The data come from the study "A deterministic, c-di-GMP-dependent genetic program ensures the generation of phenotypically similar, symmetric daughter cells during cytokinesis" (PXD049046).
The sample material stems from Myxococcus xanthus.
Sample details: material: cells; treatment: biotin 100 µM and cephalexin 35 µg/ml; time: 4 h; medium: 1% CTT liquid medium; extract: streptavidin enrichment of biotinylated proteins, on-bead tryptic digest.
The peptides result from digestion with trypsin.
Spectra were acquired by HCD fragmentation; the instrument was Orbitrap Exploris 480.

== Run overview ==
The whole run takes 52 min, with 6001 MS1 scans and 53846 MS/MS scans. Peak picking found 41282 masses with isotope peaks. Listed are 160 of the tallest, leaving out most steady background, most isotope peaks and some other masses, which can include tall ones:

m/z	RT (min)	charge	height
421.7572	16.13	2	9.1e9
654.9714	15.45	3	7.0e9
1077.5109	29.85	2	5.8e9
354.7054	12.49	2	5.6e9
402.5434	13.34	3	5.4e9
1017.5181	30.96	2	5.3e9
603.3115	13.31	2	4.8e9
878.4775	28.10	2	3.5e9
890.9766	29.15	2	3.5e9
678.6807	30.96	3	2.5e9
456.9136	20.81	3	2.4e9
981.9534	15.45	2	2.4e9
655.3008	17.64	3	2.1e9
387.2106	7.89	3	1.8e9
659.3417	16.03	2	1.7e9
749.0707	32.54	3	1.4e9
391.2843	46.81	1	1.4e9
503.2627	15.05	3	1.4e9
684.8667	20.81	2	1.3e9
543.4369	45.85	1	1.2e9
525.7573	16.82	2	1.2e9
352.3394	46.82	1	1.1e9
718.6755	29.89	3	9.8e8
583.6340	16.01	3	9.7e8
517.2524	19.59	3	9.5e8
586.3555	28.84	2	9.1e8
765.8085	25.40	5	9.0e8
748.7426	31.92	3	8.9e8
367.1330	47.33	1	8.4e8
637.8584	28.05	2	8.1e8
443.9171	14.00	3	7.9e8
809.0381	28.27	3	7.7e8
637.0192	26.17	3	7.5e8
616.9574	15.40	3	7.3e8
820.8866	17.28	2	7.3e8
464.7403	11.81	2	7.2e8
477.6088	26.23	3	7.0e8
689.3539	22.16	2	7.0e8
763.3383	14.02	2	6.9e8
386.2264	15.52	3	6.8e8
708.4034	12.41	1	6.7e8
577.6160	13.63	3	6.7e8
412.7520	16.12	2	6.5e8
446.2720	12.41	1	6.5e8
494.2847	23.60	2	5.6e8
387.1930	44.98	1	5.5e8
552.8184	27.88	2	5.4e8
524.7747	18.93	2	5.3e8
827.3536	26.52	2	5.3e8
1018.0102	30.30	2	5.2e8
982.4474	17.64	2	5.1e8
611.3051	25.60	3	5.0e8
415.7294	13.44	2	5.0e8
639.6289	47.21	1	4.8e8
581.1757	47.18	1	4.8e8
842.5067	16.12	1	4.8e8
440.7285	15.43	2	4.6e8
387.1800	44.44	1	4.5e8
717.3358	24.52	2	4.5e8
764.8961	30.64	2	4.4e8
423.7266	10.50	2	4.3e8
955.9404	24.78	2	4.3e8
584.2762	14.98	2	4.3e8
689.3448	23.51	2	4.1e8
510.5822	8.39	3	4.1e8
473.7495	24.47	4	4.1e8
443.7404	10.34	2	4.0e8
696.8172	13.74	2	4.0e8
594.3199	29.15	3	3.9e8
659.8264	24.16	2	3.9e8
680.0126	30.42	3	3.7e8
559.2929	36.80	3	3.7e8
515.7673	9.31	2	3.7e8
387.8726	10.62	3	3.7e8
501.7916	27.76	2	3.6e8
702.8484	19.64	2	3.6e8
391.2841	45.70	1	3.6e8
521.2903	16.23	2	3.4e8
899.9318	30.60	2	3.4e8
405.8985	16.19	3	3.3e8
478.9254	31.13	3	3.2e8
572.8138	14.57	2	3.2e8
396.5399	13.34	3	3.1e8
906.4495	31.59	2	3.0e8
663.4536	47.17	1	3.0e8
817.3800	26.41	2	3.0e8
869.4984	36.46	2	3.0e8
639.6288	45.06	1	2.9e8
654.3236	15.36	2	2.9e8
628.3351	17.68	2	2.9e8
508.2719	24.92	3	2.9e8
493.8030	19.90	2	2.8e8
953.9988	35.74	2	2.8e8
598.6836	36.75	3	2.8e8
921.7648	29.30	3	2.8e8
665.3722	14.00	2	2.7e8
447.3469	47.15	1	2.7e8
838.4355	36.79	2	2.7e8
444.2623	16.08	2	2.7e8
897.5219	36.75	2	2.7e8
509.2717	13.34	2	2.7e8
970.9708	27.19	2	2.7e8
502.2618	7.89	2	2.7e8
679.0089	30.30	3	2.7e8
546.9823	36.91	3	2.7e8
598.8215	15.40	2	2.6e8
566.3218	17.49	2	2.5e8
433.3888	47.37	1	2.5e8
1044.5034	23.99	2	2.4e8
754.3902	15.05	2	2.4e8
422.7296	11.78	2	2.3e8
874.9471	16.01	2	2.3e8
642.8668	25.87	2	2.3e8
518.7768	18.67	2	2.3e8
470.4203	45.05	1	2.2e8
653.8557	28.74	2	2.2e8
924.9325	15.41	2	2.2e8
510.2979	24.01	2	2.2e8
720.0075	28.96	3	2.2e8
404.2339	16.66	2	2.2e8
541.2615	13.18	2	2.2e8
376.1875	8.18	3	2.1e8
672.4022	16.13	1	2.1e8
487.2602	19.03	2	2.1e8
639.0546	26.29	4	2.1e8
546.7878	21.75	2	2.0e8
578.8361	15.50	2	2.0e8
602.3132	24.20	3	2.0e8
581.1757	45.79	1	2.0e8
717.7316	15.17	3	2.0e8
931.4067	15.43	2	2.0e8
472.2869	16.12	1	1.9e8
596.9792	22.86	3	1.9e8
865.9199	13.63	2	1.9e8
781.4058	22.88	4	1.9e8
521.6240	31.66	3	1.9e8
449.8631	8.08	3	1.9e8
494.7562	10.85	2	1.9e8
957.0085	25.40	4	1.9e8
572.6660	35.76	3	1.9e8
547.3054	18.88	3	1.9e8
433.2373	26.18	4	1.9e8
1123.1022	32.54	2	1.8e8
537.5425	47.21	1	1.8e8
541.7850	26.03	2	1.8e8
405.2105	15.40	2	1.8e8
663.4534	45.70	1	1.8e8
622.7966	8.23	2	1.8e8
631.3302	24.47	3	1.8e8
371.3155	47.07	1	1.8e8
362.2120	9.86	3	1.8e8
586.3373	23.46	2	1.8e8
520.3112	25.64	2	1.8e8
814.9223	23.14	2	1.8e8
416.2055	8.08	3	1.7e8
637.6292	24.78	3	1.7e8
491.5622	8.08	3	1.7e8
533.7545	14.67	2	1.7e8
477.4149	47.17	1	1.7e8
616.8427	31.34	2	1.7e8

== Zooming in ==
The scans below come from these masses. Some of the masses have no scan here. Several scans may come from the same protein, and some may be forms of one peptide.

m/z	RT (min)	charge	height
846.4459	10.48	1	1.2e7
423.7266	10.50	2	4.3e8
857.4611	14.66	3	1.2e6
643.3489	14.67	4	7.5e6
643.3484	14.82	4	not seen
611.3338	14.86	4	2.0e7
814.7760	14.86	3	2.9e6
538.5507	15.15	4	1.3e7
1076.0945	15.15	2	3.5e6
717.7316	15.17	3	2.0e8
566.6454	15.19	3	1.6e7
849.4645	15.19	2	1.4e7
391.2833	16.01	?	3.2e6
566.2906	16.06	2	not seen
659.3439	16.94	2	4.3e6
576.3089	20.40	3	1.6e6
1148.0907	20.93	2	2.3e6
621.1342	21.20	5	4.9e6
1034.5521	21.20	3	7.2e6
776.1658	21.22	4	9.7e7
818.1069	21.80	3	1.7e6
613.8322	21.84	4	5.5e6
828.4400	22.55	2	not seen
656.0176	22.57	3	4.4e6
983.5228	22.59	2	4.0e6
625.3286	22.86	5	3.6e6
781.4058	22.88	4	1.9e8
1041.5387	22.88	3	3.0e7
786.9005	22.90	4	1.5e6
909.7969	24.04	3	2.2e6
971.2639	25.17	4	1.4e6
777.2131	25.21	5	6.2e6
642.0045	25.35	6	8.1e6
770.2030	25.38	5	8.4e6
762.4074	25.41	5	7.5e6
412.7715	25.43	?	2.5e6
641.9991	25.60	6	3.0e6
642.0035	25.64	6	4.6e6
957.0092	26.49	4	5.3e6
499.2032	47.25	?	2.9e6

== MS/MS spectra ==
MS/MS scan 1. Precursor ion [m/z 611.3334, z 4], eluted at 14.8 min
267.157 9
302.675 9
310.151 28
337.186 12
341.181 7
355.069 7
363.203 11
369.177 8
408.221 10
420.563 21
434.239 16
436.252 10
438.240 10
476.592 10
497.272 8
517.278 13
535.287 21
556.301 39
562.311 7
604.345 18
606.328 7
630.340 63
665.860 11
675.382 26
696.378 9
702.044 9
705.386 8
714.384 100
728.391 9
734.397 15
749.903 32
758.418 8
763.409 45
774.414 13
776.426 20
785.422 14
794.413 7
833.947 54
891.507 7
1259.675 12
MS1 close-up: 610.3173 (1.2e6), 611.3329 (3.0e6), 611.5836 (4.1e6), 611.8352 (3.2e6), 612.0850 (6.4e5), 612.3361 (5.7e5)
Sequence: VAAPPPAATPAAPAPAAEKPVEKPGH
Conf.: 0.99
Could also be: -
Fragment matches: 310.151 y3, 763.409 y7, 891.507 y8, 1259.675 y12, 630.340 y12^2+, 420.563 y12^3+, 665.860 y13^2+, 714.384 y14^2+, 476.592 y14^3+, 749.903 y15^2+, 785.422 y16^2+, 833.947 y17^2+, 556.301 y17^3+, 702.044 y22^3+, 734.397 y23^3+, 436.252 b5, 604.345 b7, 675.382 b8, 776.426 b9, 705.386 y14-H2O^2+, 758.418 b9-H2O, 337.186 internal-AAPP, 341.181 internal-PAAT, 363.203 internal-APPP, 369.177 internal-PAAE, 408.221 internal-PAAPA, 434.239 internal-PPPAA, 497.272 internal-PAAEK, 535.287 internal-PPPAAT

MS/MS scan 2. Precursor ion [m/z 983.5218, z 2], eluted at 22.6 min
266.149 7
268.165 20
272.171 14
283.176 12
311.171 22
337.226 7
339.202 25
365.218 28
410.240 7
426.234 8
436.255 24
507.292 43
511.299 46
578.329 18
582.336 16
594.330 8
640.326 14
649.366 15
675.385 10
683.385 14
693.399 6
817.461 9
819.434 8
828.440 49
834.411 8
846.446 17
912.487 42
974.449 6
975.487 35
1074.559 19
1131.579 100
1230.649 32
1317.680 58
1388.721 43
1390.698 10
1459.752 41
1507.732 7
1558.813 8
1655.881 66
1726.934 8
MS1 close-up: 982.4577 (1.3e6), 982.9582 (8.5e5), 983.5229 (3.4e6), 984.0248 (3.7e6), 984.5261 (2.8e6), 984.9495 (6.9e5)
Sequence: AAPAPVAASVGVEYTAPAAPR
Conf.: 0.99
Could also be: -
Fragment matches: 272.171 y2, 511.299 y5, 582.336 y6, 683.385 y7, 846.446 y8, 975.487 y9, 1074.559 y10, 1131.579 y11, 1230.649 y12, 1317.680 y13, 1388.721 y14, 1459.752 y15, 1558.813 y16, 1655.881 y17, 828.440 y17^2+, 912.487 y19^2+, 311.171 b4, 507.292 b6, 578.329 b7, 649.366 b8, 819.434 y17-H2O^2+, 817.461 b10-H2O, 283.176 a4, 266.149 internal-PAP, 268.165 internal-APV, 339.202 internal-APVA, 365.218 internal-PAPV, 426.234 internal-PVAAS, 436.255 internal-PAPVA

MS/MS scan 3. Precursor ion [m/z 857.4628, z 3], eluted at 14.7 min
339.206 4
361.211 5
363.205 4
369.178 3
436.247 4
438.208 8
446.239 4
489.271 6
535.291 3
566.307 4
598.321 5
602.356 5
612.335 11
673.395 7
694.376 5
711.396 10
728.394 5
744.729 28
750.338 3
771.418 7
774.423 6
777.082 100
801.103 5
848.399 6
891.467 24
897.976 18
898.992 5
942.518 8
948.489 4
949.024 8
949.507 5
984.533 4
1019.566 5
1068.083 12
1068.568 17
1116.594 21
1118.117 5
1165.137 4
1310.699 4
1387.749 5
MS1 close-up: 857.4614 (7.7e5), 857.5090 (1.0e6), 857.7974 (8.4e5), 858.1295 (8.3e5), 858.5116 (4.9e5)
Relative to scan 1, this peptide measures about 128.06 Da heavier. The peaks in common include that scan's b5. Moved by the same mass, divided by the ion's charge: scan 1's y3 to 438.208 (y4 here), y7 to 891.467 (y8 here), y8 to 1019.566 (y9 here), y12 to 1387.749 (y13 here), y12^2+ to 694.376 (y13^2+ here).
Sequence: VAAPPPAATPAAPAPAAEKPVEKPGHQ
Conf.: 0.90
Could also be: -
Fragment matches: 438.208 y4, 566.307 y5, 891.467 y8, 446.239 y8^2+, 1019.566 y9, 1387.749 y13, 694.376 y13^2+, 897.976 y18^2+, 948.489 y19^2+, 1068.083 y22^2+, 1116.594 y23^2+, 1165.137 y24^2+, 777.082 y24^3+, 339.206 b4, 436.247 b5, 363.205 internal-APPP, 369.178 internal-PAAE, 535.291 internal-PPPAAT

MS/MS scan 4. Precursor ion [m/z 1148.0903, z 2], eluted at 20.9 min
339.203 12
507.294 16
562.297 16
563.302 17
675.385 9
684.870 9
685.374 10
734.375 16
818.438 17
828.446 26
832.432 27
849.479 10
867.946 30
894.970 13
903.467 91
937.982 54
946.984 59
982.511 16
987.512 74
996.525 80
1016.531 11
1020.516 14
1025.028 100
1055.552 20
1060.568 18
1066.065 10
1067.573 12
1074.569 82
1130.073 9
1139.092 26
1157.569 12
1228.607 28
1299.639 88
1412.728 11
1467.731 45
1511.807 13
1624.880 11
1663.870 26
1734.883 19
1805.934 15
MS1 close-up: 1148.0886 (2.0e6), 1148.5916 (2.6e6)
Sequence: GQGPETTIVHHAAPAPVAASVGVE
Conf.: 0.99
Could also be: -
Fragment matches: 828.446 y9, 996.525 y11, 1067.573 y12, 1412.728 y15, 1511.807 y16, 1624.880 y17, 1055.552 y22^2+, 1020.516 b10, 1157.569 b11, 1228.607 b12, 1299.639 b13, 1467.731 b15, 734.375 b15^2+, 1663.870 b17, 832.432 b17^2+, 1734.883 b18, 867.946 b18^2+, 1805.934 b19, 903.467 b19^2+, 946.984 b20^2+, 1025.028 b22^2+, 1074.569 b23^2+, 937.982 b20-H2O^2+, 987.512 b21-H2O^2+, 1139.092 precursor-H2O^2+, 339.203 internal-APVA, 507.294 internal-PAPVAA

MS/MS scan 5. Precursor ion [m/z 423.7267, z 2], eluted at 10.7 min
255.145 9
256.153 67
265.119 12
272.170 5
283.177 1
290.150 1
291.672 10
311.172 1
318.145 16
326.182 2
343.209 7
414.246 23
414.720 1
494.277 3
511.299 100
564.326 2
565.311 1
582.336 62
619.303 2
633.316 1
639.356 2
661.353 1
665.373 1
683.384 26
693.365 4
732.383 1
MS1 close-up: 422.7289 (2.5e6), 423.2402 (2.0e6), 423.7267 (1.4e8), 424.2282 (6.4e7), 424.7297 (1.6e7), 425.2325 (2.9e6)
Compared with scan 2, the neutral mass is about 1119.59 Da lighter. Recurring here: scan 2's y2, y5, y6 and y7.
Sequence: YTAPAAPR
Conf.: 0.99
Could also be: -
Fragment matches: 272.170 y2, 343.209 y3, 414.246 y4, 511.299 y5, 256.153 y5^2+, 582.336 y6, 291.672 y6^2+, 683.384 y7, 265.119 b2, 255.145 y2-NH3, 326.182 y3-NH3, 494.277 y5-NH3, 565.311 y6-NH3, 665.373 y7-H2O, 318.145 b3-H2O, 414.720 precursor-H2O^2+, 311.172 internal-APAA

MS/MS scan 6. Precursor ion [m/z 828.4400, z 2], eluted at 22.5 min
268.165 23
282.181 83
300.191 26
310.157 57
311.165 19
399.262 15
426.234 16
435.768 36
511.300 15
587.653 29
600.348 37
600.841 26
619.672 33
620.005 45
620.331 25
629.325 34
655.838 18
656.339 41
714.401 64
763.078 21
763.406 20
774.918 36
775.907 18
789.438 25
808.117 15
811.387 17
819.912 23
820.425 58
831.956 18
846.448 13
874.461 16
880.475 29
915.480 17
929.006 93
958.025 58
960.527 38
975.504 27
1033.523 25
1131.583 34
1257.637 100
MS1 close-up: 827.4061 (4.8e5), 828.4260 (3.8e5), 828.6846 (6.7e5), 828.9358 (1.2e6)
Against scan 2, this peptide measures about 310.16 Da lighter. The peaks in common include scan 2's y5, y8, y9 and y11. Shifted by that mass: that scan's b7 to 268.165 (b3 here).
Sequence: PVAASVGVEYTAPAAPR
Conf.: 0.75
Could also be: -
Fragment matches: 511.300 y5, 846.448 y8, 975.504 y9, 1131.583 y11, 268.165 b3, 426.234 b5

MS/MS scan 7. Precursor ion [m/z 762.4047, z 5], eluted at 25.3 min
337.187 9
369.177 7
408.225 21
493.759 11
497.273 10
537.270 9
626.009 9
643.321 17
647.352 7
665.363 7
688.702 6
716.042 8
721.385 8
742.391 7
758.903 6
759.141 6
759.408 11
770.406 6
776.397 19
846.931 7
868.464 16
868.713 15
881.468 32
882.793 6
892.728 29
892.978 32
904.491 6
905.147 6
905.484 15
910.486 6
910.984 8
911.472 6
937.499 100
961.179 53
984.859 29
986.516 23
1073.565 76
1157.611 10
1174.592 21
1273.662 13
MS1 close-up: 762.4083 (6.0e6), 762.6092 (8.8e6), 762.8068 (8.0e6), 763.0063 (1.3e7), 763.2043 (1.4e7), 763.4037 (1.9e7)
Sequence: unassigned

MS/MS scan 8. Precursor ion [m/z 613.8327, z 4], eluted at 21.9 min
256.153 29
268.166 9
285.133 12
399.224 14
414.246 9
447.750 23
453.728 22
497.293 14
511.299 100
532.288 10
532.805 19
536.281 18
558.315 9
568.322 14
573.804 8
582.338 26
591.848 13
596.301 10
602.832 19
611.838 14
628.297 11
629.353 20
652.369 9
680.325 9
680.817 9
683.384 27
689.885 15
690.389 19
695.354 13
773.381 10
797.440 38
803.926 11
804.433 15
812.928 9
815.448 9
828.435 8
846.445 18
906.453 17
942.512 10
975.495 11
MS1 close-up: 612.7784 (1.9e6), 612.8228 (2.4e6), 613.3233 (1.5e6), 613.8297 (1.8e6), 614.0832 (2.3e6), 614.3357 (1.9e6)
Against scan 2, the neutral mass is about 486.27 Da heavier. Recurring here: that scan's y5, y6, y7, y8, y9 and y17^2+. Shifted by that mass: scan 2's b4 to 797.440 (b8 here).
Sequence: IVHHAAPAPVAASVGVEYTAPAAPR
Conf.: 0.99
Could also be: -
Fragment matches: 414.246 y4, 511.299 y5, 256.153 y5^2+, 582.338 y6, 683.384 y7, 846.445 y8, 975.495 y9, 828.435 y17^2+, 558.315 b5, 629.353 b6, 797.440 b8, 399.224 b8^2+, 447.750 b9^2+, 532.805 b11^2+, 568.322 b12^2+, 611.838 b13^2+, 689.885 b15^2+, 602.832 b13-H2O^2+, 652.369 b14-H2O^2+, 268.166 internal-APV, 690.389 b15^2+ 13C

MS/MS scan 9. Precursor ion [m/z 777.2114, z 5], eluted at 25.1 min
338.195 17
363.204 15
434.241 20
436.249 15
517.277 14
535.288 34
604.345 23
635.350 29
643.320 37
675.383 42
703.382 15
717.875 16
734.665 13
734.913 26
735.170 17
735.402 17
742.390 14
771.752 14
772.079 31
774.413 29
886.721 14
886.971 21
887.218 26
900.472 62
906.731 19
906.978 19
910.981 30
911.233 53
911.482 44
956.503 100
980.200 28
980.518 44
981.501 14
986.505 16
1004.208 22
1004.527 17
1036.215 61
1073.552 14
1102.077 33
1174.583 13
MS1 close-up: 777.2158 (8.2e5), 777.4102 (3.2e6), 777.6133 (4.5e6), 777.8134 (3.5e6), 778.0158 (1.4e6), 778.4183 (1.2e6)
Sequence: VAAPPPAATPAAPAPAAEKPVE(+57.02)KPGHQVTSPFVGTFYR
Conf.: 0.25
Could also be: VAAPPPAATPAAPAPAAEKPVEKPGH(+57.02)QVTSPFVGTFYR (confidence 0.05)
The site of the modification is ambiguous.
Fragment matches for the leading candidate: 643.320 y5, 742.390 y6, 986.505 y8, 1073.552 y9, 1174.583 y10, 910.981 y16^2+, 1102.077 y19^2+, 900.472 y24^3+, 956.503 y26^3+, 1036.215 y29^3+, 436.249 b5, 604.345 b7, 675.383 b8, 363.204 internal-APPP, 434.241 internal-PPPAA, 535.288 internal-PPPAAT, 911.482 y16^2+ 13C

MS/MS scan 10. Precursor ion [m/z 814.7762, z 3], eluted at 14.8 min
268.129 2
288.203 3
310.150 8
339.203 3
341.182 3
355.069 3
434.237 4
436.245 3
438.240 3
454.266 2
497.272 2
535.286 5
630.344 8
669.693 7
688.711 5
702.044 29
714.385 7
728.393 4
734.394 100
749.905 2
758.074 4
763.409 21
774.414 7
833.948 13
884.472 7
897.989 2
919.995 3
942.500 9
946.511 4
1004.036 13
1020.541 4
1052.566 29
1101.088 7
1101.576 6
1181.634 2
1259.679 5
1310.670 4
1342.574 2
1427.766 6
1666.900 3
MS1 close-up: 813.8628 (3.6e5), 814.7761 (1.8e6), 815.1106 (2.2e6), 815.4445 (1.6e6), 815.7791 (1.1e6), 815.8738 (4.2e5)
Same neutral mass as scan 1, at another charge and at about the same time. Shared peaks include scan 1's y3, y7, y12, y12^2+, y14^2+, y15^2+, y17^2+ and y23^3+.
Sequence: VAAPPPAATPAAPAPAAEKPVEKPGH
Conf.: 0.99
Could also be: -
Fragment matches: 310.150 y3, 438.240 y4, 763.409 y7, 1020.541 y9, 1259.679 y12, 630.344 y12^2+, 1427.766 y14, 714.385 y14^2+, 749.905 y15^2+, 1666.900 y17, 833.948 y17^2+, 884.472 y18^2+, 919.995 y19^2+, 1004.036 y21^2+, 1052.566 y22^2+, 1101.088 y23^2+, 734.394 y23^3+, 758.074 y24^3+, 339.203 b4, 946.511 y20-H2O^2+, 341.182 internal-PAAT, 434.237 internal-PPPAA, 454.266 internal-EKPV, 497.272 internal-PAAEK, 535.286 internal-PPPAAT

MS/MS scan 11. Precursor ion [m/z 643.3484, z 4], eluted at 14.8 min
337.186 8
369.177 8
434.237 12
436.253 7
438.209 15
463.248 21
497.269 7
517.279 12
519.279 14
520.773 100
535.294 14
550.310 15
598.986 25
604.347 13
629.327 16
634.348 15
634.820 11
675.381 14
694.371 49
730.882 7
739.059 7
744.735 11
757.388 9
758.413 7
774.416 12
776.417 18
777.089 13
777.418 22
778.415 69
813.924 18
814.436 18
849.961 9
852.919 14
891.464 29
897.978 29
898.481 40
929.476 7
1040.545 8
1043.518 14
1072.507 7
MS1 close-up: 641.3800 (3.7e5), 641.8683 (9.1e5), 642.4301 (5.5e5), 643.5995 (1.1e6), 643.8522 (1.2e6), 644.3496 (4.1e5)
The same neutral mass as scan 3, in a different charge state and at about the same time. Shared peaks include scan 3's b5, y4, y8, y13^2+, y18^2+ and y24^3+.
Sequence: VAAPPPAATPAAPAPAAEKPVEKPGHQ
Conf.: 0.90
Could also be: -
Fragment matches: 438.209 y4, 891.464 y8, 694.371 y13^2+, 463.248 y13^3+, 778.415 y15^2+, 519.279 y15^3+, 813.924 y16^2+, 897.978 y18^2+, 598.986 y18^3+, 744.735 y23^3+, 777.089 y24^3+, 436.253 b5, 604.347 b7, 675.381 b8, 776.417 b9, 758.413 b9-H2O, 337.186 internal-AAPP, 369.177 internal-PAAE, 434.237 internal-PPPAA, 497.269 internal-PAAEK, 777.418 y24^3+ 13C, 898.481 y18^2+ 13C

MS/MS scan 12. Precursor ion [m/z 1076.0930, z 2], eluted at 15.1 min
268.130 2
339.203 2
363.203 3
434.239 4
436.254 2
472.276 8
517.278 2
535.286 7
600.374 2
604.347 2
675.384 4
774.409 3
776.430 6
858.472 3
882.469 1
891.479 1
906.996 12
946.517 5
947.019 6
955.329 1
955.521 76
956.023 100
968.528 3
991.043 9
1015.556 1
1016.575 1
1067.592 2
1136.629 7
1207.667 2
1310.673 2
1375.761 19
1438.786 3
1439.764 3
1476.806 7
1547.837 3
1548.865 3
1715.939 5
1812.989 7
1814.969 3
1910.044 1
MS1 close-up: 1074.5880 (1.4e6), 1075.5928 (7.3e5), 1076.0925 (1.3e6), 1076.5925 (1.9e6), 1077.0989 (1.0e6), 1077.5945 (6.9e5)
Against scan 1, the neutral mass is about 291.13 Da lighter. The peaks in common include scan 1's b5, b7, b8 and b9. Moved by the same mass: scan 1's y7 to 472.276 (y4 here), y8 to 600.374 (y5 here).
Sequence: VAAPPPAATPAAPAPAAEKPVEK
Conf.: 0.99
Could also be: -
Fragment matches: 472.276 y4, 600.374 y5, 1136.629 y11, 1207.667 y12, 1375.761 y14, 1476.806 y15, 1547.837 y16, 1715.939 y18, 858.472 y18^2+, 1812.989 y19, 906.996 y19^2+, 1910.044 y20, 955.521 y20^2+, 991.043 y21^2+, 339.203 b4, 436.254 b5, 604.347 b7, 675.384 b8, 776.430 b9, 1015.556 b12, 946.517 y20-H2O^2+, 947.019 y20-NH3^2+, 1067.592 precursor-NH3^2+, 363.203 internal-APPP, 434.239 internal-PPPAA, 535.286 internal-PPPAAT, 956.023 y20^2+ 13C

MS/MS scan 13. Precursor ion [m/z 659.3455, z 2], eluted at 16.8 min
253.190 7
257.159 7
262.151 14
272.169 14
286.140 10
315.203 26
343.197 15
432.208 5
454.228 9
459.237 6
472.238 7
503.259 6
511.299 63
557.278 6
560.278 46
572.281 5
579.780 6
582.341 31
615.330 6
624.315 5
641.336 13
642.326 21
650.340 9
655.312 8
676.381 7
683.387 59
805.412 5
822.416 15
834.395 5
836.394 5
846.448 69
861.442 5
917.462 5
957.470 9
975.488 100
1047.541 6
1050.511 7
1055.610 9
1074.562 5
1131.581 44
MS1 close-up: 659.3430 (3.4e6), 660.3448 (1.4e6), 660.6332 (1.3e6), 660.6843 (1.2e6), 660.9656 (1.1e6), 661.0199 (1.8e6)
Compared with scan 5, the neutral mass is about 471.24 Da heavier. The peaks in common include that scan's y2, y5, y6 and y7.
Sequence: SVGVEYTAPAAPR
Conf.: 0.99
Could also be: -
Fragment matches: 272.169 y2, 511.299 y5, 582.341 y6, 683.387 y7, 846.448 y8, 1074.562 y10, 1131.581 y11, 343.197 b4, 472.238 b5, 975.488 b10, 557.278 y11-H2O^2+, 454.228 b5-H2O, 957.470 b10-H2O, 315.203 a4, 650.340 precursor-H2O^2+, 286.140 internal-GVE

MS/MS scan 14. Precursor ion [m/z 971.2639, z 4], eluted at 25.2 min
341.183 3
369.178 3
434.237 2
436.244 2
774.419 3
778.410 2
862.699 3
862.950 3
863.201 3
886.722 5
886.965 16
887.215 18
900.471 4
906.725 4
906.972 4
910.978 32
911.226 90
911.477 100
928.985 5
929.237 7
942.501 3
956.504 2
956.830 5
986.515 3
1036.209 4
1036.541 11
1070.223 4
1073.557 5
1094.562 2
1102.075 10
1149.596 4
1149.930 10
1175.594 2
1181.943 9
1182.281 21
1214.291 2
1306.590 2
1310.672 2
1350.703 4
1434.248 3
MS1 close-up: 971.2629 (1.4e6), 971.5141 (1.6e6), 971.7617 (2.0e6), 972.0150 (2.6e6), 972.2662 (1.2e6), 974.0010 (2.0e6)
Sequence: VAAPPPAATPAAPAPAAEKPVE(+57.02)KPGHQVTSPFVGTFYR
Conf.: 0.30
Could also be: -
Fragment matches: 986.515 y8, 1073.557 y9, 910.978 y16^2+, 1102.075 y19^2+, 900.471 y24^3+, 1434.248 y26^2+, 956.504 y26^3+, 1036.209 y29^3+, 1149.596 y33^3+, 1181.943 y34^3+, 1214.291 y35^3+, 1182.281 b36^3+, 341.183 internal-PAAT, 369.178 internal-PAAE, 434.237 internal-PPPAA, 956.830 y26^3+ 13C, 1036.541 y29^3+ 13C, 1149.930 y33^3+ 13C

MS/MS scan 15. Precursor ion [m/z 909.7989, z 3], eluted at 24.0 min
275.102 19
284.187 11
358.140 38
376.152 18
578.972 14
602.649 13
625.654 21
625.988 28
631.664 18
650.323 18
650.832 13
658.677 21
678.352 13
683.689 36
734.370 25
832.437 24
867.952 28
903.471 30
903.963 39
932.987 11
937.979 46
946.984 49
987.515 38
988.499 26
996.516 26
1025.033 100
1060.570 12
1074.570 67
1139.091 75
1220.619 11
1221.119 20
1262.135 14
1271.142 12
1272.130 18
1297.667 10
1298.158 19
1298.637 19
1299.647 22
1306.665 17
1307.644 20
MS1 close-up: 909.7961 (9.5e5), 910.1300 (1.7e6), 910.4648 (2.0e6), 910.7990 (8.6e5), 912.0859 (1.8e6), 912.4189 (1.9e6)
Relative to scan 4, the neutral mass is about 432.21 Da heavier. Shared peaks include that scan's b13, b15^2+, b17^2+, b18^2+, b19^2+, b20^2+, b22^2+ and b23^2+.
Sequence: GQGPETTIVHHAAPAPVAASVGVEYTAP
Conf.: 0.90
Could also be: -
Fragment matches: 1299.647 b13, 650.323 b13^2+, 734.370 b15^2+, 832.437 b17^2+, 867.952 b18^2+, 903.471 b19^2+, 946.984 b20^2+, 996.516 b21^2+, 1025.033 b22^2+, 1074.570 b23^2+, 1139.091 b24^2+, 1220.619 b25^2+, 1271.142 b26^2+, 1306.665 b27^2+, 937.979 b20-H2O^2+, 987.515 b21-H2O^2+, 1262.135 b26-H2O^2+, 1297.667 b27-H2O^2+, 1298.158 b27-NH3^2+, 1221.119 b25^2+ 13C

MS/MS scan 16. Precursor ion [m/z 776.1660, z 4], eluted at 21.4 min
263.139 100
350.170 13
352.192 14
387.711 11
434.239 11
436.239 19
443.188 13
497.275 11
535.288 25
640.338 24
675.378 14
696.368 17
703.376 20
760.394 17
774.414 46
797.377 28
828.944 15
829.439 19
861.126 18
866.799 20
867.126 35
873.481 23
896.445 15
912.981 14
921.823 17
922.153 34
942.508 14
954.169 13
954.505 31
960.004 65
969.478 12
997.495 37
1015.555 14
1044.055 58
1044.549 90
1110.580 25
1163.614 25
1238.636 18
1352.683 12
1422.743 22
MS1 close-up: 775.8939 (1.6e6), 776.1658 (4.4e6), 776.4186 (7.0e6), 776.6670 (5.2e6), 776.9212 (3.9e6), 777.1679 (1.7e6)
Relative to scan 3, the neutral mass is about 531.27 Da heavier. Shifted by that mass, divided by the ion's charge: scan 3's y4 to 969.478 (y9 here), y8 to 1422.743 (y13 here), y13^2+ to 960.004 (y18^2+ here), y18^2+ to 1163.614 (y23^2+ here), y24^3+ to 954.169 (y29^3+ here).
Sequence: VAAPPPAATPAAPAPAAEKPVEKPGHQVTSPF
Conf.: 0.90
Could also be: -
Fragment matches: 263.139 y2, 350.170 y3, 969.478 y9, 1422.743 y13, 960.004 y18^2+, 640.338 y18^3+, 1044.055 y20^2+, 696.368 y20^3+, 1163.614 y23^2+, 921.823 y28^3+, 954.169 y29^3+, 675.378 b8, 873.481 b10, 1015.555 b12, 434.239 internal-PPPAA, 497.275 internal-PAAEK, 535.288 internal-PPPAAT, 922.153 y28^3+ 13C, 954.505 y29^3+ 13C, 1044.549 y20^2+ 13C

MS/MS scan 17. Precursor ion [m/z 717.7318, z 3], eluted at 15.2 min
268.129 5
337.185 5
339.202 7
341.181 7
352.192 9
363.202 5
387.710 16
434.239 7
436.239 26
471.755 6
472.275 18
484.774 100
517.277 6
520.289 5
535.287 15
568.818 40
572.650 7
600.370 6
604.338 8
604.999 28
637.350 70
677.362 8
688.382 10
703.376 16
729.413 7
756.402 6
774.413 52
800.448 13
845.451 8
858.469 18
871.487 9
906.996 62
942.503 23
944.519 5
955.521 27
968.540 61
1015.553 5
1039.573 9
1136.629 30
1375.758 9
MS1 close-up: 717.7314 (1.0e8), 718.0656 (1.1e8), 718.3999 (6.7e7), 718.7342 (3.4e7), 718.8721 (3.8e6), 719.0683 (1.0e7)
The same neutral mass as scan 12, in a different charge state and at about the same time. The peaks in common include scan 12's b12, y4, y5, y11, y14, y18^2+, y19^2+ and y20^2+.
Sequence: VAAPPPAATPAAPAPAAEKPVEK
Conf.: 0.99
Could also be: -
Fragment matches: 472.275 y4, 600.370 y5, 729.413 y6, 800.448 y7, 871.487 y8, 968.540 y9, 484.774 y9^2+, 1039.573 y10, 520.289 y10^2+, 1136.629 y11, 568.818 y11^2+, 1375.758 y14, 688.382 y14^2+, 858.469 y18^2+, 906.996 y19^2+, 955.521 y20^2+, 637.350 y20^3+, 339.202 b4, 604.338 b7, 944.519 b11, 1015.553 b12, 337.185 internal-AAPP, 341.181 internal-PAAT, 363.202 internal-APPP, 434.239 internal-PPPAA, 535.287 internal-PPPAAT

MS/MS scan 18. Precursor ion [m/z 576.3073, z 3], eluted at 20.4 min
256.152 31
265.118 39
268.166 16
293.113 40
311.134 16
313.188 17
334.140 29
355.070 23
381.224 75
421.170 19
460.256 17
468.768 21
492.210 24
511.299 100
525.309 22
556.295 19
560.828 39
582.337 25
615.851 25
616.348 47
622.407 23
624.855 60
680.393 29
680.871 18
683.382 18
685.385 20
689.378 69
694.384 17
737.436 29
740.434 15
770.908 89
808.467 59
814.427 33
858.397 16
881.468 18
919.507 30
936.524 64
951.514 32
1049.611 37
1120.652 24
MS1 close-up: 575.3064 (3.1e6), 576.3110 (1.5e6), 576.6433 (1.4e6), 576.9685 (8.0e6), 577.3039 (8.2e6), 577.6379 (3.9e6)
Against scan 2, the neutral mass is about 239.13 Da lighter. Recurring here: scan 2's y5, y6 and y7. Shifted by that mass: that scan's b6 to 268.166 (b3 here).
Sequence: APVAASVGVEYTAPAAPR
Conf.: 0.75
Could also be: -
Fragment matches: 511.299 y5, 256.152 y5^2+, 582.337 y6, 683.382 y7, 268.166 b3, 881.468 b10, 770.908 y16-H2O^2+

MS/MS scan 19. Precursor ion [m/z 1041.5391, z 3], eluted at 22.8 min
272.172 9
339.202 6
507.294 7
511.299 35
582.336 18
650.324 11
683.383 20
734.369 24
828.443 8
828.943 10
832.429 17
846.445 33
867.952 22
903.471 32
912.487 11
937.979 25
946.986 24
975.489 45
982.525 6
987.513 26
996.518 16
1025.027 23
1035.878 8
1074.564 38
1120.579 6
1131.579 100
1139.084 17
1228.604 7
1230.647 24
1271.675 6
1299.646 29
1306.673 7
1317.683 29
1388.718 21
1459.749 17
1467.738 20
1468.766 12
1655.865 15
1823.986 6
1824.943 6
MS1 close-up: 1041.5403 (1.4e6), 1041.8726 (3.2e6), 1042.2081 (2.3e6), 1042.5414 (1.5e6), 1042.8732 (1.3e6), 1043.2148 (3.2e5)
Relative to scan 15, this peptide measures about 395.22 Da heavier. The peaks in common include that scan's b17^2+, b18^2+, b19^2+, b20^2+, b21^2+, b22^2+, b24^2+ and b27^2+.
Sequence: GQGPETTIVHHAAPAPVAASVGVEYTAPAAPR
Conf.: 0.99
Could also be: -
Fragment matches: 272.172 y2, 511.299 y5, 582.336 y6, 683.383 y7, 846.445 y8, 975.489 y9, 1074.564 y10, 1131.579 y11, 1230.647 y12, 1317.683 y13, 1388.718 y14, 1459.749 y15, 1655.865 y17, 828.443 y17^2+, 1823.986 y19, 912.487 y19^2+, 1120.579 y23^2+, 1228.604 b12, 1299.646 b13, 650.324 b13^2+, 1467.738 b15, 734.369 b15^2+, 832.429 b17^2+, 867.952 b18^2+, 903.471 b19^2+, 946.986 b20^2+, 996.518 b21^2+, 1025.027 b22^2+, 1139.084 b24^2+, 1306.673 b27^2+, 937.979 b20-H2O^2+, 987.513 b21-H2O^2+, 339.202 internal-APVA, 507.294 internal-PAPVAA, 828.943 y17^2+ 13C

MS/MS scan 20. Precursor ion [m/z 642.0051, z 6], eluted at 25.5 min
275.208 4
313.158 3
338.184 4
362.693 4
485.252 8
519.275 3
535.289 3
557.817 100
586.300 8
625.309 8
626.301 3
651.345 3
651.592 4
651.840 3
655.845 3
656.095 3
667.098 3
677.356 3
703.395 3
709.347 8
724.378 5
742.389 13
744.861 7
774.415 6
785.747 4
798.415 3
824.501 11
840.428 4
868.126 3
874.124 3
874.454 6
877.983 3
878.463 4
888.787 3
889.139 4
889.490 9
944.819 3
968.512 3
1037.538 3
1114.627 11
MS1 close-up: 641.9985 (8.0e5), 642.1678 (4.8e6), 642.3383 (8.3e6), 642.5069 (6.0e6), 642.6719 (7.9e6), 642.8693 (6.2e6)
Sequence: VAAPPPAATPAAPAPAAEKPVEKPGHQVTSPFVGTFYR with a sodium ion in place of a proton (+21.982 Da); the site is not settled
Conf.: 0.40
Could also be: -
Fragment matches: 338.184 y2, 485.252 y3, 586.300 y4, 742.389 y6, 798.415 y14^2+, 888.787 y24^3+, 944.819 y26^3+, 968.512 y27^3+, 625.309 y5-H2O, 626.301 y5-NH3, 313.158 y5-H2O^2+, 724.378 y6-H2O, 362.693 y6-H2O^2+, 535.289 internal-PPPAAT

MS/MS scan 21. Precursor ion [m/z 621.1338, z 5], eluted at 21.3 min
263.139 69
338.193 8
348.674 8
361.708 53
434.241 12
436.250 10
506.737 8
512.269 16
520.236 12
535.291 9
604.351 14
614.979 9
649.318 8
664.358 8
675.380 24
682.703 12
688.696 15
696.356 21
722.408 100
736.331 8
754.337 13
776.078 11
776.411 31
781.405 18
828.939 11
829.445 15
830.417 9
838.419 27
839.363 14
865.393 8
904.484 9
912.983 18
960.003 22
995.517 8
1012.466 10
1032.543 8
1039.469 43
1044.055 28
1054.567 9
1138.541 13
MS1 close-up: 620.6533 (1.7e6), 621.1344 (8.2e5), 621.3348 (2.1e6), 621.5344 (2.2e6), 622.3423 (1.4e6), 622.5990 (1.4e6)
Same neutral mass as scan 16, at another charge and at about the same time. Shared peaks include scan 16's b8, y2, y18^2+, y20^2+ and y20^3+.
Sequence: VAAPPPAATPAAPAPAAEKPVEKPGHQVTSPF
Conf.: 0.90
Could also be: -
Fragment matches: 263.139 y2, 960.003 y18^2+, 995.517 y19^2+, 1044.055 y20^2+, 696.356 y20^3+, 776.078 y23^3+, 436.250 b5, 604.351 b7, 675.380 b8, 434.241 internal-PPPAA

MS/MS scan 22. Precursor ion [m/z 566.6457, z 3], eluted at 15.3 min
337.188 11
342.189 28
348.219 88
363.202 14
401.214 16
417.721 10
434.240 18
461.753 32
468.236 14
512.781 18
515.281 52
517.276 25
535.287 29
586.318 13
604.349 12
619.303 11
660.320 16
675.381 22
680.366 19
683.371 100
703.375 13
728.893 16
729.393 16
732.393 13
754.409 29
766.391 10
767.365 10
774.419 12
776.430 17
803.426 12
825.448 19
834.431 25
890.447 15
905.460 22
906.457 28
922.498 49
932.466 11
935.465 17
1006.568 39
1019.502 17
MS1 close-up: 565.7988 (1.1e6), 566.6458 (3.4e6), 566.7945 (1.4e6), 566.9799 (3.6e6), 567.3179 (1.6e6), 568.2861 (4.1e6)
Relative to scan 12, this peptide measures about 453.26 Da lighter. Recurring here: that scan's b7, b8 and b9. Shifted by that mass, divided by the ion's charge: scan 12's y11 to 683.371 (y7 here), y12 to 754.409 (y8 here), y14 to 922.498 (y10 here), y19^2+ to 680.366 (y15^2+ here), y20^2+ to 728.893 (y16^2+ here).
Sequence: VAAPPPAATPAAPAPAAEK
Conf.: 0.99
Could also be: -
Fragment matches: 515.281 y5, 586.318 y6, 683.371 y7, 342.189 y7^2+, 754.409 y8, 825.448 y9, 922.498 y10, 461.753 y10^2+, 680.366 y15^2+, 728.893 y16^2+, 604.349 b7, 675.381 b8, 776.430 b9, 337.188 internal-AAPP, 363.202 internal-APPP, 434.240 internal-PPPAA, 535.287 internal-PPPAAT, 729.393 y16^2+ 13C

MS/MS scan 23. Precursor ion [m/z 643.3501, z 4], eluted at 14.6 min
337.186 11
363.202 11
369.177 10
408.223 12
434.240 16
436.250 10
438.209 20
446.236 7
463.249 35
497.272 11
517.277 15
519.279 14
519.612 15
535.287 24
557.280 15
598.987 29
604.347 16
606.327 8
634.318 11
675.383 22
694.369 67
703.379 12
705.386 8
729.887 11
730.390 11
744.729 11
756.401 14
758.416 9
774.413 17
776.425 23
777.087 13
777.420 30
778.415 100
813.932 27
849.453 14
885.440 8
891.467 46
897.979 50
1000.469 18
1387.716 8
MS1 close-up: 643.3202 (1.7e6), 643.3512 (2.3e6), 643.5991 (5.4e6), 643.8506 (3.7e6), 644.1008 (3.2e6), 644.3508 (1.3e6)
Same neutral mass as scan 3, at another charge and at about the same time. The peaks in common include that scan's b5, y4, y8, y8^2+, y13^2+, y18^2+ and y24^3+.
Sequence: VAAPPPAATPAAPAPAAEKPVEKPGHQ
Conf.: 0.99
Could also be: -
Fragment matches: 438.209 y4, 891.467 y8, 446.236 y8^2+, 694.369 y13^2+, 463.249 y13^3+, 729.887 y14^2+, 778.415 y15^2+, 519.279 y15^3+, 813.932 y16^2+, 849.453 y17^2+, 897.979 y18^2+, 598.987 y18^3+, 744.729 y23^3+, 777.087 y24^3+, 436.250 b5, 604.347 b7, 675.383 b8, 776.425 b9, 758.416 b9-H2O, 337.186 internal-AAPP, 363.202 internal-APPP, 369.177 internal-PAAE, 408.223 internal-PAAPA, 434.240 internal-PPPAA, 497.272 internal-PAAEK, 535.287 internal-PPPAAT, 519.612 y15^3+ 13C, 730.390 y14^2+ 13C, 777.420 y24^3+ 13C

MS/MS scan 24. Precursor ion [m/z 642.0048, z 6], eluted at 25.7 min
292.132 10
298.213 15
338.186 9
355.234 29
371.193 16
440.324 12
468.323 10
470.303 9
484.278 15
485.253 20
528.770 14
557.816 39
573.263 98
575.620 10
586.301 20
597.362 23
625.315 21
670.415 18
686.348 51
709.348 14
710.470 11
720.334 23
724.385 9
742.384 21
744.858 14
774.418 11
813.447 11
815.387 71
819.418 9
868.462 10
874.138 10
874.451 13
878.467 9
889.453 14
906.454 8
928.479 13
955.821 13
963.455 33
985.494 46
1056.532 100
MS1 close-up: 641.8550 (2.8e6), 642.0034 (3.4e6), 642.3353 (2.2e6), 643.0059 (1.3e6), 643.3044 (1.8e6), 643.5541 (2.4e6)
Sequence: VAAPPPAATPAAPAPAAEKPVEKPGHQVTSPFVGTFYR with a sodium ion in place of a proton (+21.982 Da) (unlocalised)
Conf.: 0.40
Could also be: -
Fragment matches: 338.186 y2, 485.253 y3, 586.301 y4, 742.384 y6, 889.453 y7, 625.315 y5-H2O, 724.385 y6-H2O, 1056.532 y9-NH3, 528.770 y9-NH3^2+

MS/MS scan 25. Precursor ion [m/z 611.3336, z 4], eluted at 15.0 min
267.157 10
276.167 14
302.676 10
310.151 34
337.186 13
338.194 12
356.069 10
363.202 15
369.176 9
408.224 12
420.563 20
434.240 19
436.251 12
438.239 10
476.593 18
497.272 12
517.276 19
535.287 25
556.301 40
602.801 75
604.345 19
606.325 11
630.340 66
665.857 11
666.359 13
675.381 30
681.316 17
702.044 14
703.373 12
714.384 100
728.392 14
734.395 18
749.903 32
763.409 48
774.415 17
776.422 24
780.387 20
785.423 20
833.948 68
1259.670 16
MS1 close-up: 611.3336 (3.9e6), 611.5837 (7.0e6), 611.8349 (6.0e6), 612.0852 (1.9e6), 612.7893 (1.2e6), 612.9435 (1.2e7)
The same precursor as scan 1 and at about the same time. The peaks in common include scan 1's y14^2+, y14^3+, y15^2+, y16^2+, y17^2+, y17^3+, y22^3+ and y23^3+.
Sequence: VAAPPPAATPAAPAPAAEKPVEKPGH
Conf.: 0.99
Could also be: -
Fragment matches: 310.151 y3, 666.359 y6, 763.409 y7, 1259.670 y12, 630.340 y12^2+, 420.563 y12^3+, 665.857 y13^2+, 714.384 y14^2+, 476.593 y14^3+, 749.903 y15^2+, 785.423 y16^2+, 833.948 y17^2+, 556.301 y17^3+, 702.044 y22^3+, 734.395 y23^3+, 436.251 b5, 604.345 b7, 675.381 b8, 776.422 b9, 337.186 internal-AAPP, 363.202 internal-APPP, 369.176 internal-PAAE, 408.224 internal-PAAPA, 434.240 internal-PPPAA, 497.272 internal-PAAEK, 535.287 internal-PPPAAT

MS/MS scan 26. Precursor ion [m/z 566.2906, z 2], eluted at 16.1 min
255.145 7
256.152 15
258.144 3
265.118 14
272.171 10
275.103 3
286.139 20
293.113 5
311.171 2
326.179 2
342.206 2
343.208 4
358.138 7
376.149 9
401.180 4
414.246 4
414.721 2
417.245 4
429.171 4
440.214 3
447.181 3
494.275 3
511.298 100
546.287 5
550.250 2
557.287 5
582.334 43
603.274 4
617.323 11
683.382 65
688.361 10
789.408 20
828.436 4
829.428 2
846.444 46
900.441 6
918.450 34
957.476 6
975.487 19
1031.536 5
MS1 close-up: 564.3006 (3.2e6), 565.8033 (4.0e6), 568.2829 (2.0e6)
Compared with scan 13, the neutral mass is about 186.11 Da lighter. The peaks in common include that scan's y2, y5, y6, y7 and y8.
Sequence: GVEYTAPAAPR
Conf.: 0.99
Could also be: -
Fragment matches: 272.171 y2, 343.208 y3, 414.246 y4, 511.298 y5, 256.152 y5^2+, 582.334 y6, 683.382 y7, 846.444 y8, 975.487 y9, 286.139 b3, 550.250 b5, 255.145 y2-NH3, 326.179 y3-NH3, 494.275 y5-NH3, 828.436 y8-H2O, 414.721 y8-H2O^2+, 603.274 b6-H2O, 258.144 a3, 557.287 precursor-H2O^2+, 265.118 internal-YT, 275.103 internal-EY-H2O, 293.113 internal-EY, 311.171 internal-APAA

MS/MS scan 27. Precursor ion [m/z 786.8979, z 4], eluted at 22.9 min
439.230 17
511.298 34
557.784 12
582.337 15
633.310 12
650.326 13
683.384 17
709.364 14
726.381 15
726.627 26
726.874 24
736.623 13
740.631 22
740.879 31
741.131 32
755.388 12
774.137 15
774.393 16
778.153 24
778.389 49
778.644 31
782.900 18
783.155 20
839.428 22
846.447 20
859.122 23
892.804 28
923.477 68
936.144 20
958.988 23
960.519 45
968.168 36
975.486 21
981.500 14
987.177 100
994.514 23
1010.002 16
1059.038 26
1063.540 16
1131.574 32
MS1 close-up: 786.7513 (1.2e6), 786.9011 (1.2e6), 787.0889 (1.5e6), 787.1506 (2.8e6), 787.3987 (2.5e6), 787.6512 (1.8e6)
Sequence: GQGPETTIVHHAAPAPVAASVGVEYTAPAAPR with a sodium ion in place of a proton (+21.982 Da) (unlocalised)
Conf.: 0.40
Could also be: -
Fragment matches: 511.298 y5, 582.337 y6, 683.384 y7, 846.447 y8, 839.428 y17^2+, 923.477 y19^2+, 958.988 y20^2+, 994.514 y21^2+, 1131.574 y23^2+, 859.122 y26^3+, 892.804 y27^3+, 968.168 y29^3+, 726.381 y29^4+, 987.177 y30^3+, 740.631 y30^4+, 650.326 b13^2+, 782.900 b16^2+, 774.393 b16-NH3^2+, 726.627 y29^4+ 13C, 726.874 y29^4+ 13C2, 740.879 y30^4+ 13C, 741.131 y30^4+ 13C2

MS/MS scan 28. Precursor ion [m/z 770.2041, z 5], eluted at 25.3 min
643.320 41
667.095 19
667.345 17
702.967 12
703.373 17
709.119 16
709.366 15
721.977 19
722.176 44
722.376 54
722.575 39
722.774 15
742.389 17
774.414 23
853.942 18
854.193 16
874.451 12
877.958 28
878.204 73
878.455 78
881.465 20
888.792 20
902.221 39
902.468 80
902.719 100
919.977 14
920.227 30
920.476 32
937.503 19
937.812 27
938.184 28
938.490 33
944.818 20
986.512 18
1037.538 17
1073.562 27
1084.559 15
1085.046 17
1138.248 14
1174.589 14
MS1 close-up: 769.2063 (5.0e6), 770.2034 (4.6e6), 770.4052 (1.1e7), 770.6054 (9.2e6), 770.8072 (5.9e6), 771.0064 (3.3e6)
Sequence: VAAPPPAATPAAPAPAAEKPVEKPGHQVTSPFVGTFYR, carrying a sodium ion in place of a proton (+21.982 Da) at an undetermined site
Conf.: 0.40
Could also be: -
Fragment matches: 643.320 y5, 742.389 y6, 986.512 y8, 1174.589 y10, 1084.559 y19^2+, 888.792 y24^3+, 944.818 y26^3+, 721.977 y35^5+, 902.468 y16-NH3^2+, 722.176 y35^5+ 13C, 722.376 y35^5+ 13C2, 722.575 y35^5+ 13C3

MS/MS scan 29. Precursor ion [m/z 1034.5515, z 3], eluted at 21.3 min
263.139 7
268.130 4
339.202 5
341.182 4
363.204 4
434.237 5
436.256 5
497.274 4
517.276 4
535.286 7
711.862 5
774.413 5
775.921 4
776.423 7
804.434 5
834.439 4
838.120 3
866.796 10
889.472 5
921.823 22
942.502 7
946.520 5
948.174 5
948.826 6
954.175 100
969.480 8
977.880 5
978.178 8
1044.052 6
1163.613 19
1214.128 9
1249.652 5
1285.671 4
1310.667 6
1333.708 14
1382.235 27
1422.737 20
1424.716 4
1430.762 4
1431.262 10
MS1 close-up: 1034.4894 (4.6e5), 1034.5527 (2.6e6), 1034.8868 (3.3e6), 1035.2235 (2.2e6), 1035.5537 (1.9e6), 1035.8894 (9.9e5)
Same neutral mass as scan 21, at another charge and at about the same time. The peaks in common include scan 21's b5, y2 and y20^2+.
Sequence: VAAPPPAATPAAPAPAAEKPVEKPGHQVTSPF
Conf.: 0.90
Could also be: -
Fragment matches: 263.139 y2, 969.480 y9, 1422.737 y13, 711.862 y13^2+, 775.921 y14^2+, 1044.052 y20^2+, 1163.613 y23^2+, 1214.128 y24^2+, 1249.652 y25^2+, 1333.708 y27^2+, 1382.235 y28^2+, 1430.762 y29^2+, 954.175 y29^3+, 339.202 b4, 436.256 b5, 776.423 b9, 341.182 internal-PAAT, 363.204 internal-APPP, 434.237 internal-PPPAA, 497.274 internal-PAAEK, 535.286 internal-PPPAAT, 1431.262 y29^2+ 13C

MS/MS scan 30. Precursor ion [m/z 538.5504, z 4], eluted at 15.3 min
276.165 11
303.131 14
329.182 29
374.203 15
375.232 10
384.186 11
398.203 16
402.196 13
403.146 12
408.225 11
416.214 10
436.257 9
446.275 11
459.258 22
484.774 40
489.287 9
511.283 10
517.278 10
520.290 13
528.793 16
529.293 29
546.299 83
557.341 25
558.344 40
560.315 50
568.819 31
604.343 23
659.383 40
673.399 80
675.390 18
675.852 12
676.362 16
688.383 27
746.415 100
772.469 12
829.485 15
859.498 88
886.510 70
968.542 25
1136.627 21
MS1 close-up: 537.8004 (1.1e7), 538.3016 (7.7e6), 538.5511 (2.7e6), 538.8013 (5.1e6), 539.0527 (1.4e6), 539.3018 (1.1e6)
The same neutral mass as scan 12, at another charge and at about the same time. Recurring here: that scan's b5, b7, b8 and y11.
Sequence: VAAPPPAATPAAPAPAAEKPVEK
Conf.: 0.90
Could also be: -
Fragment matches: 968.542 y9, 484.774 y9^2+, 520.290 y10^2+, 1136.627 y11, 568.819 y11^2+, 688.383 y14^2+, 459.258 y14^3+, 436.257 b5, 604.343 b7, 675.390 b8, 511.283 y10-H2O^2+, 329.182 internal-AEK, 408.225 internal-PAAPA

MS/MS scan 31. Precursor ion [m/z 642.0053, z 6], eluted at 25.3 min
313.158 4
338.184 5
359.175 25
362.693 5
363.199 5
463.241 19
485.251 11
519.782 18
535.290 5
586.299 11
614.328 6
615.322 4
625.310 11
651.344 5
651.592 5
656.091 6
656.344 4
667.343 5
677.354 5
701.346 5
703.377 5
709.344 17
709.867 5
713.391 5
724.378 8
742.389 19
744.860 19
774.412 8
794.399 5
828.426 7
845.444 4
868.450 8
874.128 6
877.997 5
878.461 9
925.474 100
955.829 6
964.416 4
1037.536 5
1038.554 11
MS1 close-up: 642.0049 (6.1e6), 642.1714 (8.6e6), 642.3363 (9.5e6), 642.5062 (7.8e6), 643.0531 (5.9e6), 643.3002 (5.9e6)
Sequence: VAAPPPAATPAAPAPAAEKPVEKPGHQVTSPFVGTFYR, carrying a sodium ion in place of a proton (+21.982 Da) at an undetermined site
Conf.: 0.40
Could also be: -
Fragment matches: 338.184 y2, 485.251 y3, 586.299 y4, 742.389 y6, 625.310 y5-H2O, 313.158 y5-H2O^2+, 724.378 y6-H2O, 362.693 y6-H2O^2+, 535.290 internal-PPPAAT

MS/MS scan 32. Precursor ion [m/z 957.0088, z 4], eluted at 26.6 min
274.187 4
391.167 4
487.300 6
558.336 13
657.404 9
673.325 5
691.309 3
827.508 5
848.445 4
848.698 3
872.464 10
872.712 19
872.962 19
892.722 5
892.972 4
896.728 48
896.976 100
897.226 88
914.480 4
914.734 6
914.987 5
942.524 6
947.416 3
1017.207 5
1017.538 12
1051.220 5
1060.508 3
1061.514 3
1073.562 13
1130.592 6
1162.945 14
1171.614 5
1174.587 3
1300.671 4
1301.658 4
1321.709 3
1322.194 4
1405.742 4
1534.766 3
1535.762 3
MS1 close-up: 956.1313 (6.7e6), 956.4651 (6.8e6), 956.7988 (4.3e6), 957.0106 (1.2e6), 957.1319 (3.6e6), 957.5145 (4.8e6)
Against scan 16, this peptide measures about 723.37 Da heavier. Moved by the same mass, divided by the ion's charge: scan 16's y3 to 1073.562 (y9 here), y18^2+ to 1321.709 (y24^2+ here), y20^2+ to 1405.742 (y26^2+ here), y28^3+ to 1162.945 (y34^3+ here).
Sequence: VAAPPPAATPAAPAPAAEKPVEKPGHQVTSPFVGTFYR
Conf.: 0.60
Could also be: -
Fragment matches: 1073.562 y9, 1174.587 y10, 1321.709 y24^2+, 1405.742 y26^2+, 1017.207 y29^3+, 1130.592 y33^3+, 1162.945 y34^3+, 896.728 y35^4+, 896.976 y35^4+ 13C, 897.226 y35^4+ 13C2, 1017.538 y29^3+ 13C
Another precursor seems to contribute: M(+15.99)SGVTAQGQALSGQSFEDNNGLVANVVR [z=3] - 274.187 y2, 391.167 b4, 487.300 y4, 558.336 y5, 657.404 y6, 691.309 b7, 827.508 y8, 1060.508 b11

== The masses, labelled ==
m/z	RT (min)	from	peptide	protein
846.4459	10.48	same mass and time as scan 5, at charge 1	YTAPAAPR	accB
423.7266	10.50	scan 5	YTAPAAPR	accB
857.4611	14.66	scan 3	VAAPPPAATPAAPAPAAEKPVEKPGHQ	accB
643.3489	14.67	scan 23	VAAPPPAATPAAPAPAAEKPVEKPGHQ	accB
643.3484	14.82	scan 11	VAAPPPAATPAAPAPAAEKPVEKPGHQ	accB
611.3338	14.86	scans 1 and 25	VAAPPPAATPAAPAPAAEKPVEKPGH	accB
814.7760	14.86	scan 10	VAAPPPAATPAAPAPAAEKPVEKPGH	accB
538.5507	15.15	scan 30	VAAPPPAATPAAPAPAAEKPVEK	accB
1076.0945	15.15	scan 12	VAAPPPAATPAAPAPAAEKPVEK	accB
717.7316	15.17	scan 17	VAAPPPAATPAAPAPAAEKPVEK	accB
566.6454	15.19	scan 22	VAAPPPAATPAAPAPAAEK	accB
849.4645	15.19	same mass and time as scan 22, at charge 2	VAAPPPAATPAAPAPAAEK	accB
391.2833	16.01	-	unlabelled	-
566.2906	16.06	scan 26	GVEYTAPAAPR	accB
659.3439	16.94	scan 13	SVGVEYTAPAAPR	accB
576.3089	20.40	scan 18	APVAASVGVEYTAPAAPR (uncertain)	accB, if the peptide is right
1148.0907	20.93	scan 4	GQGPETTIVHHAAPAPVAASVGVE	accB
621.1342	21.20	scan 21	VAAPPPAATPAAPAPAAEKPVEKPGHQVTSPF	accB
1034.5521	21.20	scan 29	VAAPPPAATPAAPAPAAEKPVEKPGHQVTSPF	accB
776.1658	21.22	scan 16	VAAPPPAATPAAPAPAAEKPVEKPGHQVTSPF	accB
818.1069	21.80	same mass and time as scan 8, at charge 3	IVHHAAPAPVAASVGVEYTAPAAPR	accB
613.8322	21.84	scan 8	IVHHAAPAPVAASVGVEYTAPAAPR	accB
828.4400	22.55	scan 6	PVAASVGVEYTAPAAPR (uncertain)	accB, if the peptide is right
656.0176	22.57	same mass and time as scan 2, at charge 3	AAPAPVAASVGVEYTAPAAPR	accB
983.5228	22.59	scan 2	AAPAPVAASVGVEYTAPAAPR	accB
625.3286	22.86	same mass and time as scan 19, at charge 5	GQGPETTIVHHAAPAPVAASVGVEYTAPAAPR	accB
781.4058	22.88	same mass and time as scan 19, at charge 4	GQGPETTIVHHAAPAPVAASVGVEYTAPAAPR	accB
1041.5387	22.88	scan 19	GQGPETTIVHHAAPAPVAASVGVEYTAPAAPR	accB
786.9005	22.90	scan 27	GQGPETTIVHHAAPAPVAASVGVEYTAPAAPR with a sodium ion in place of a proton (+21.982 Da) (unlocalised) (only a guess)	accB, if the peptide is right
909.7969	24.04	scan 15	GQGPETTIVHHAAPAPVAASVGVEYTAP	accB
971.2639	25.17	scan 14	VAAPPPAATPAAPAPAAEKPVE(+57.02)KPGHQVTSPFVGTFYR (only a guess)	accB, if the peptide is right
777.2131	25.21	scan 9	VAAPPPAATPAAPAPAAEKPVE(+57.02)KPGHQVTSPFVGTFYR (only a guess)	accB, if the peptide is right
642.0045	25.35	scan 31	VAAPPPAATPAAPAPAAEKPVEKPGHQVTSPFVGTFYR with a sodium ion in place of a proton (+21.982 Da); the site is not settled (only a guess)	accB, if the peptide is right
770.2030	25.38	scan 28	VAAPPPAATPAAPAPAAEKPVEKPGHQVTSPFVGTFYR + a sodium ion in place of a proton (+21.982 Da) (site open) (only a guess)	accB, if the peptide is right
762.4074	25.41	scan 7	unlabelled	-
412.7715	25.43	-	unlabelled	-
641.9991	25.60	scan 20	VAAPPPAATPAAPAPAAEKPVEKPGHQVTSPFVGTFYR and a sodium ion in place of a proton (+21.982 Da), position not fixed by the fragments (only a guess)	accB, if the peptide is right
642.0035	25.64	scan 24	VAAPPPAATPAAPAPAAEKPVEKPGHQVTSPFVGTFYR with a sodium ion in place of a proton (+21.982 Da) (unlocalised) (only a guess)	accB, if the peptide is right
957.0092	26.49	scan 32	VAAPPPAATPAAPAPAAEKPVEKPGHQVTSPFVGTFYR (uncertain)	accB, if the peptide is right
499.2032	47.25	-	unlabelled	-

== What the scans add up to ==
- Scans 1, 2, 3, 4, 5, 8, 10, 11, 12, 13, 15, 16, 17, 19, 21, 22, 23, 25, 26, 29 and 30: 13 peptides of Biotin carboxyl carrier protein of acetyl-CoA carboxylase (accB, Q1D0B8). These scans cover residues 65-128 of its 199 residues. Scans 6, 9, 14, 18, 20, 24, 27, 28, 31 and 32 may belong here too.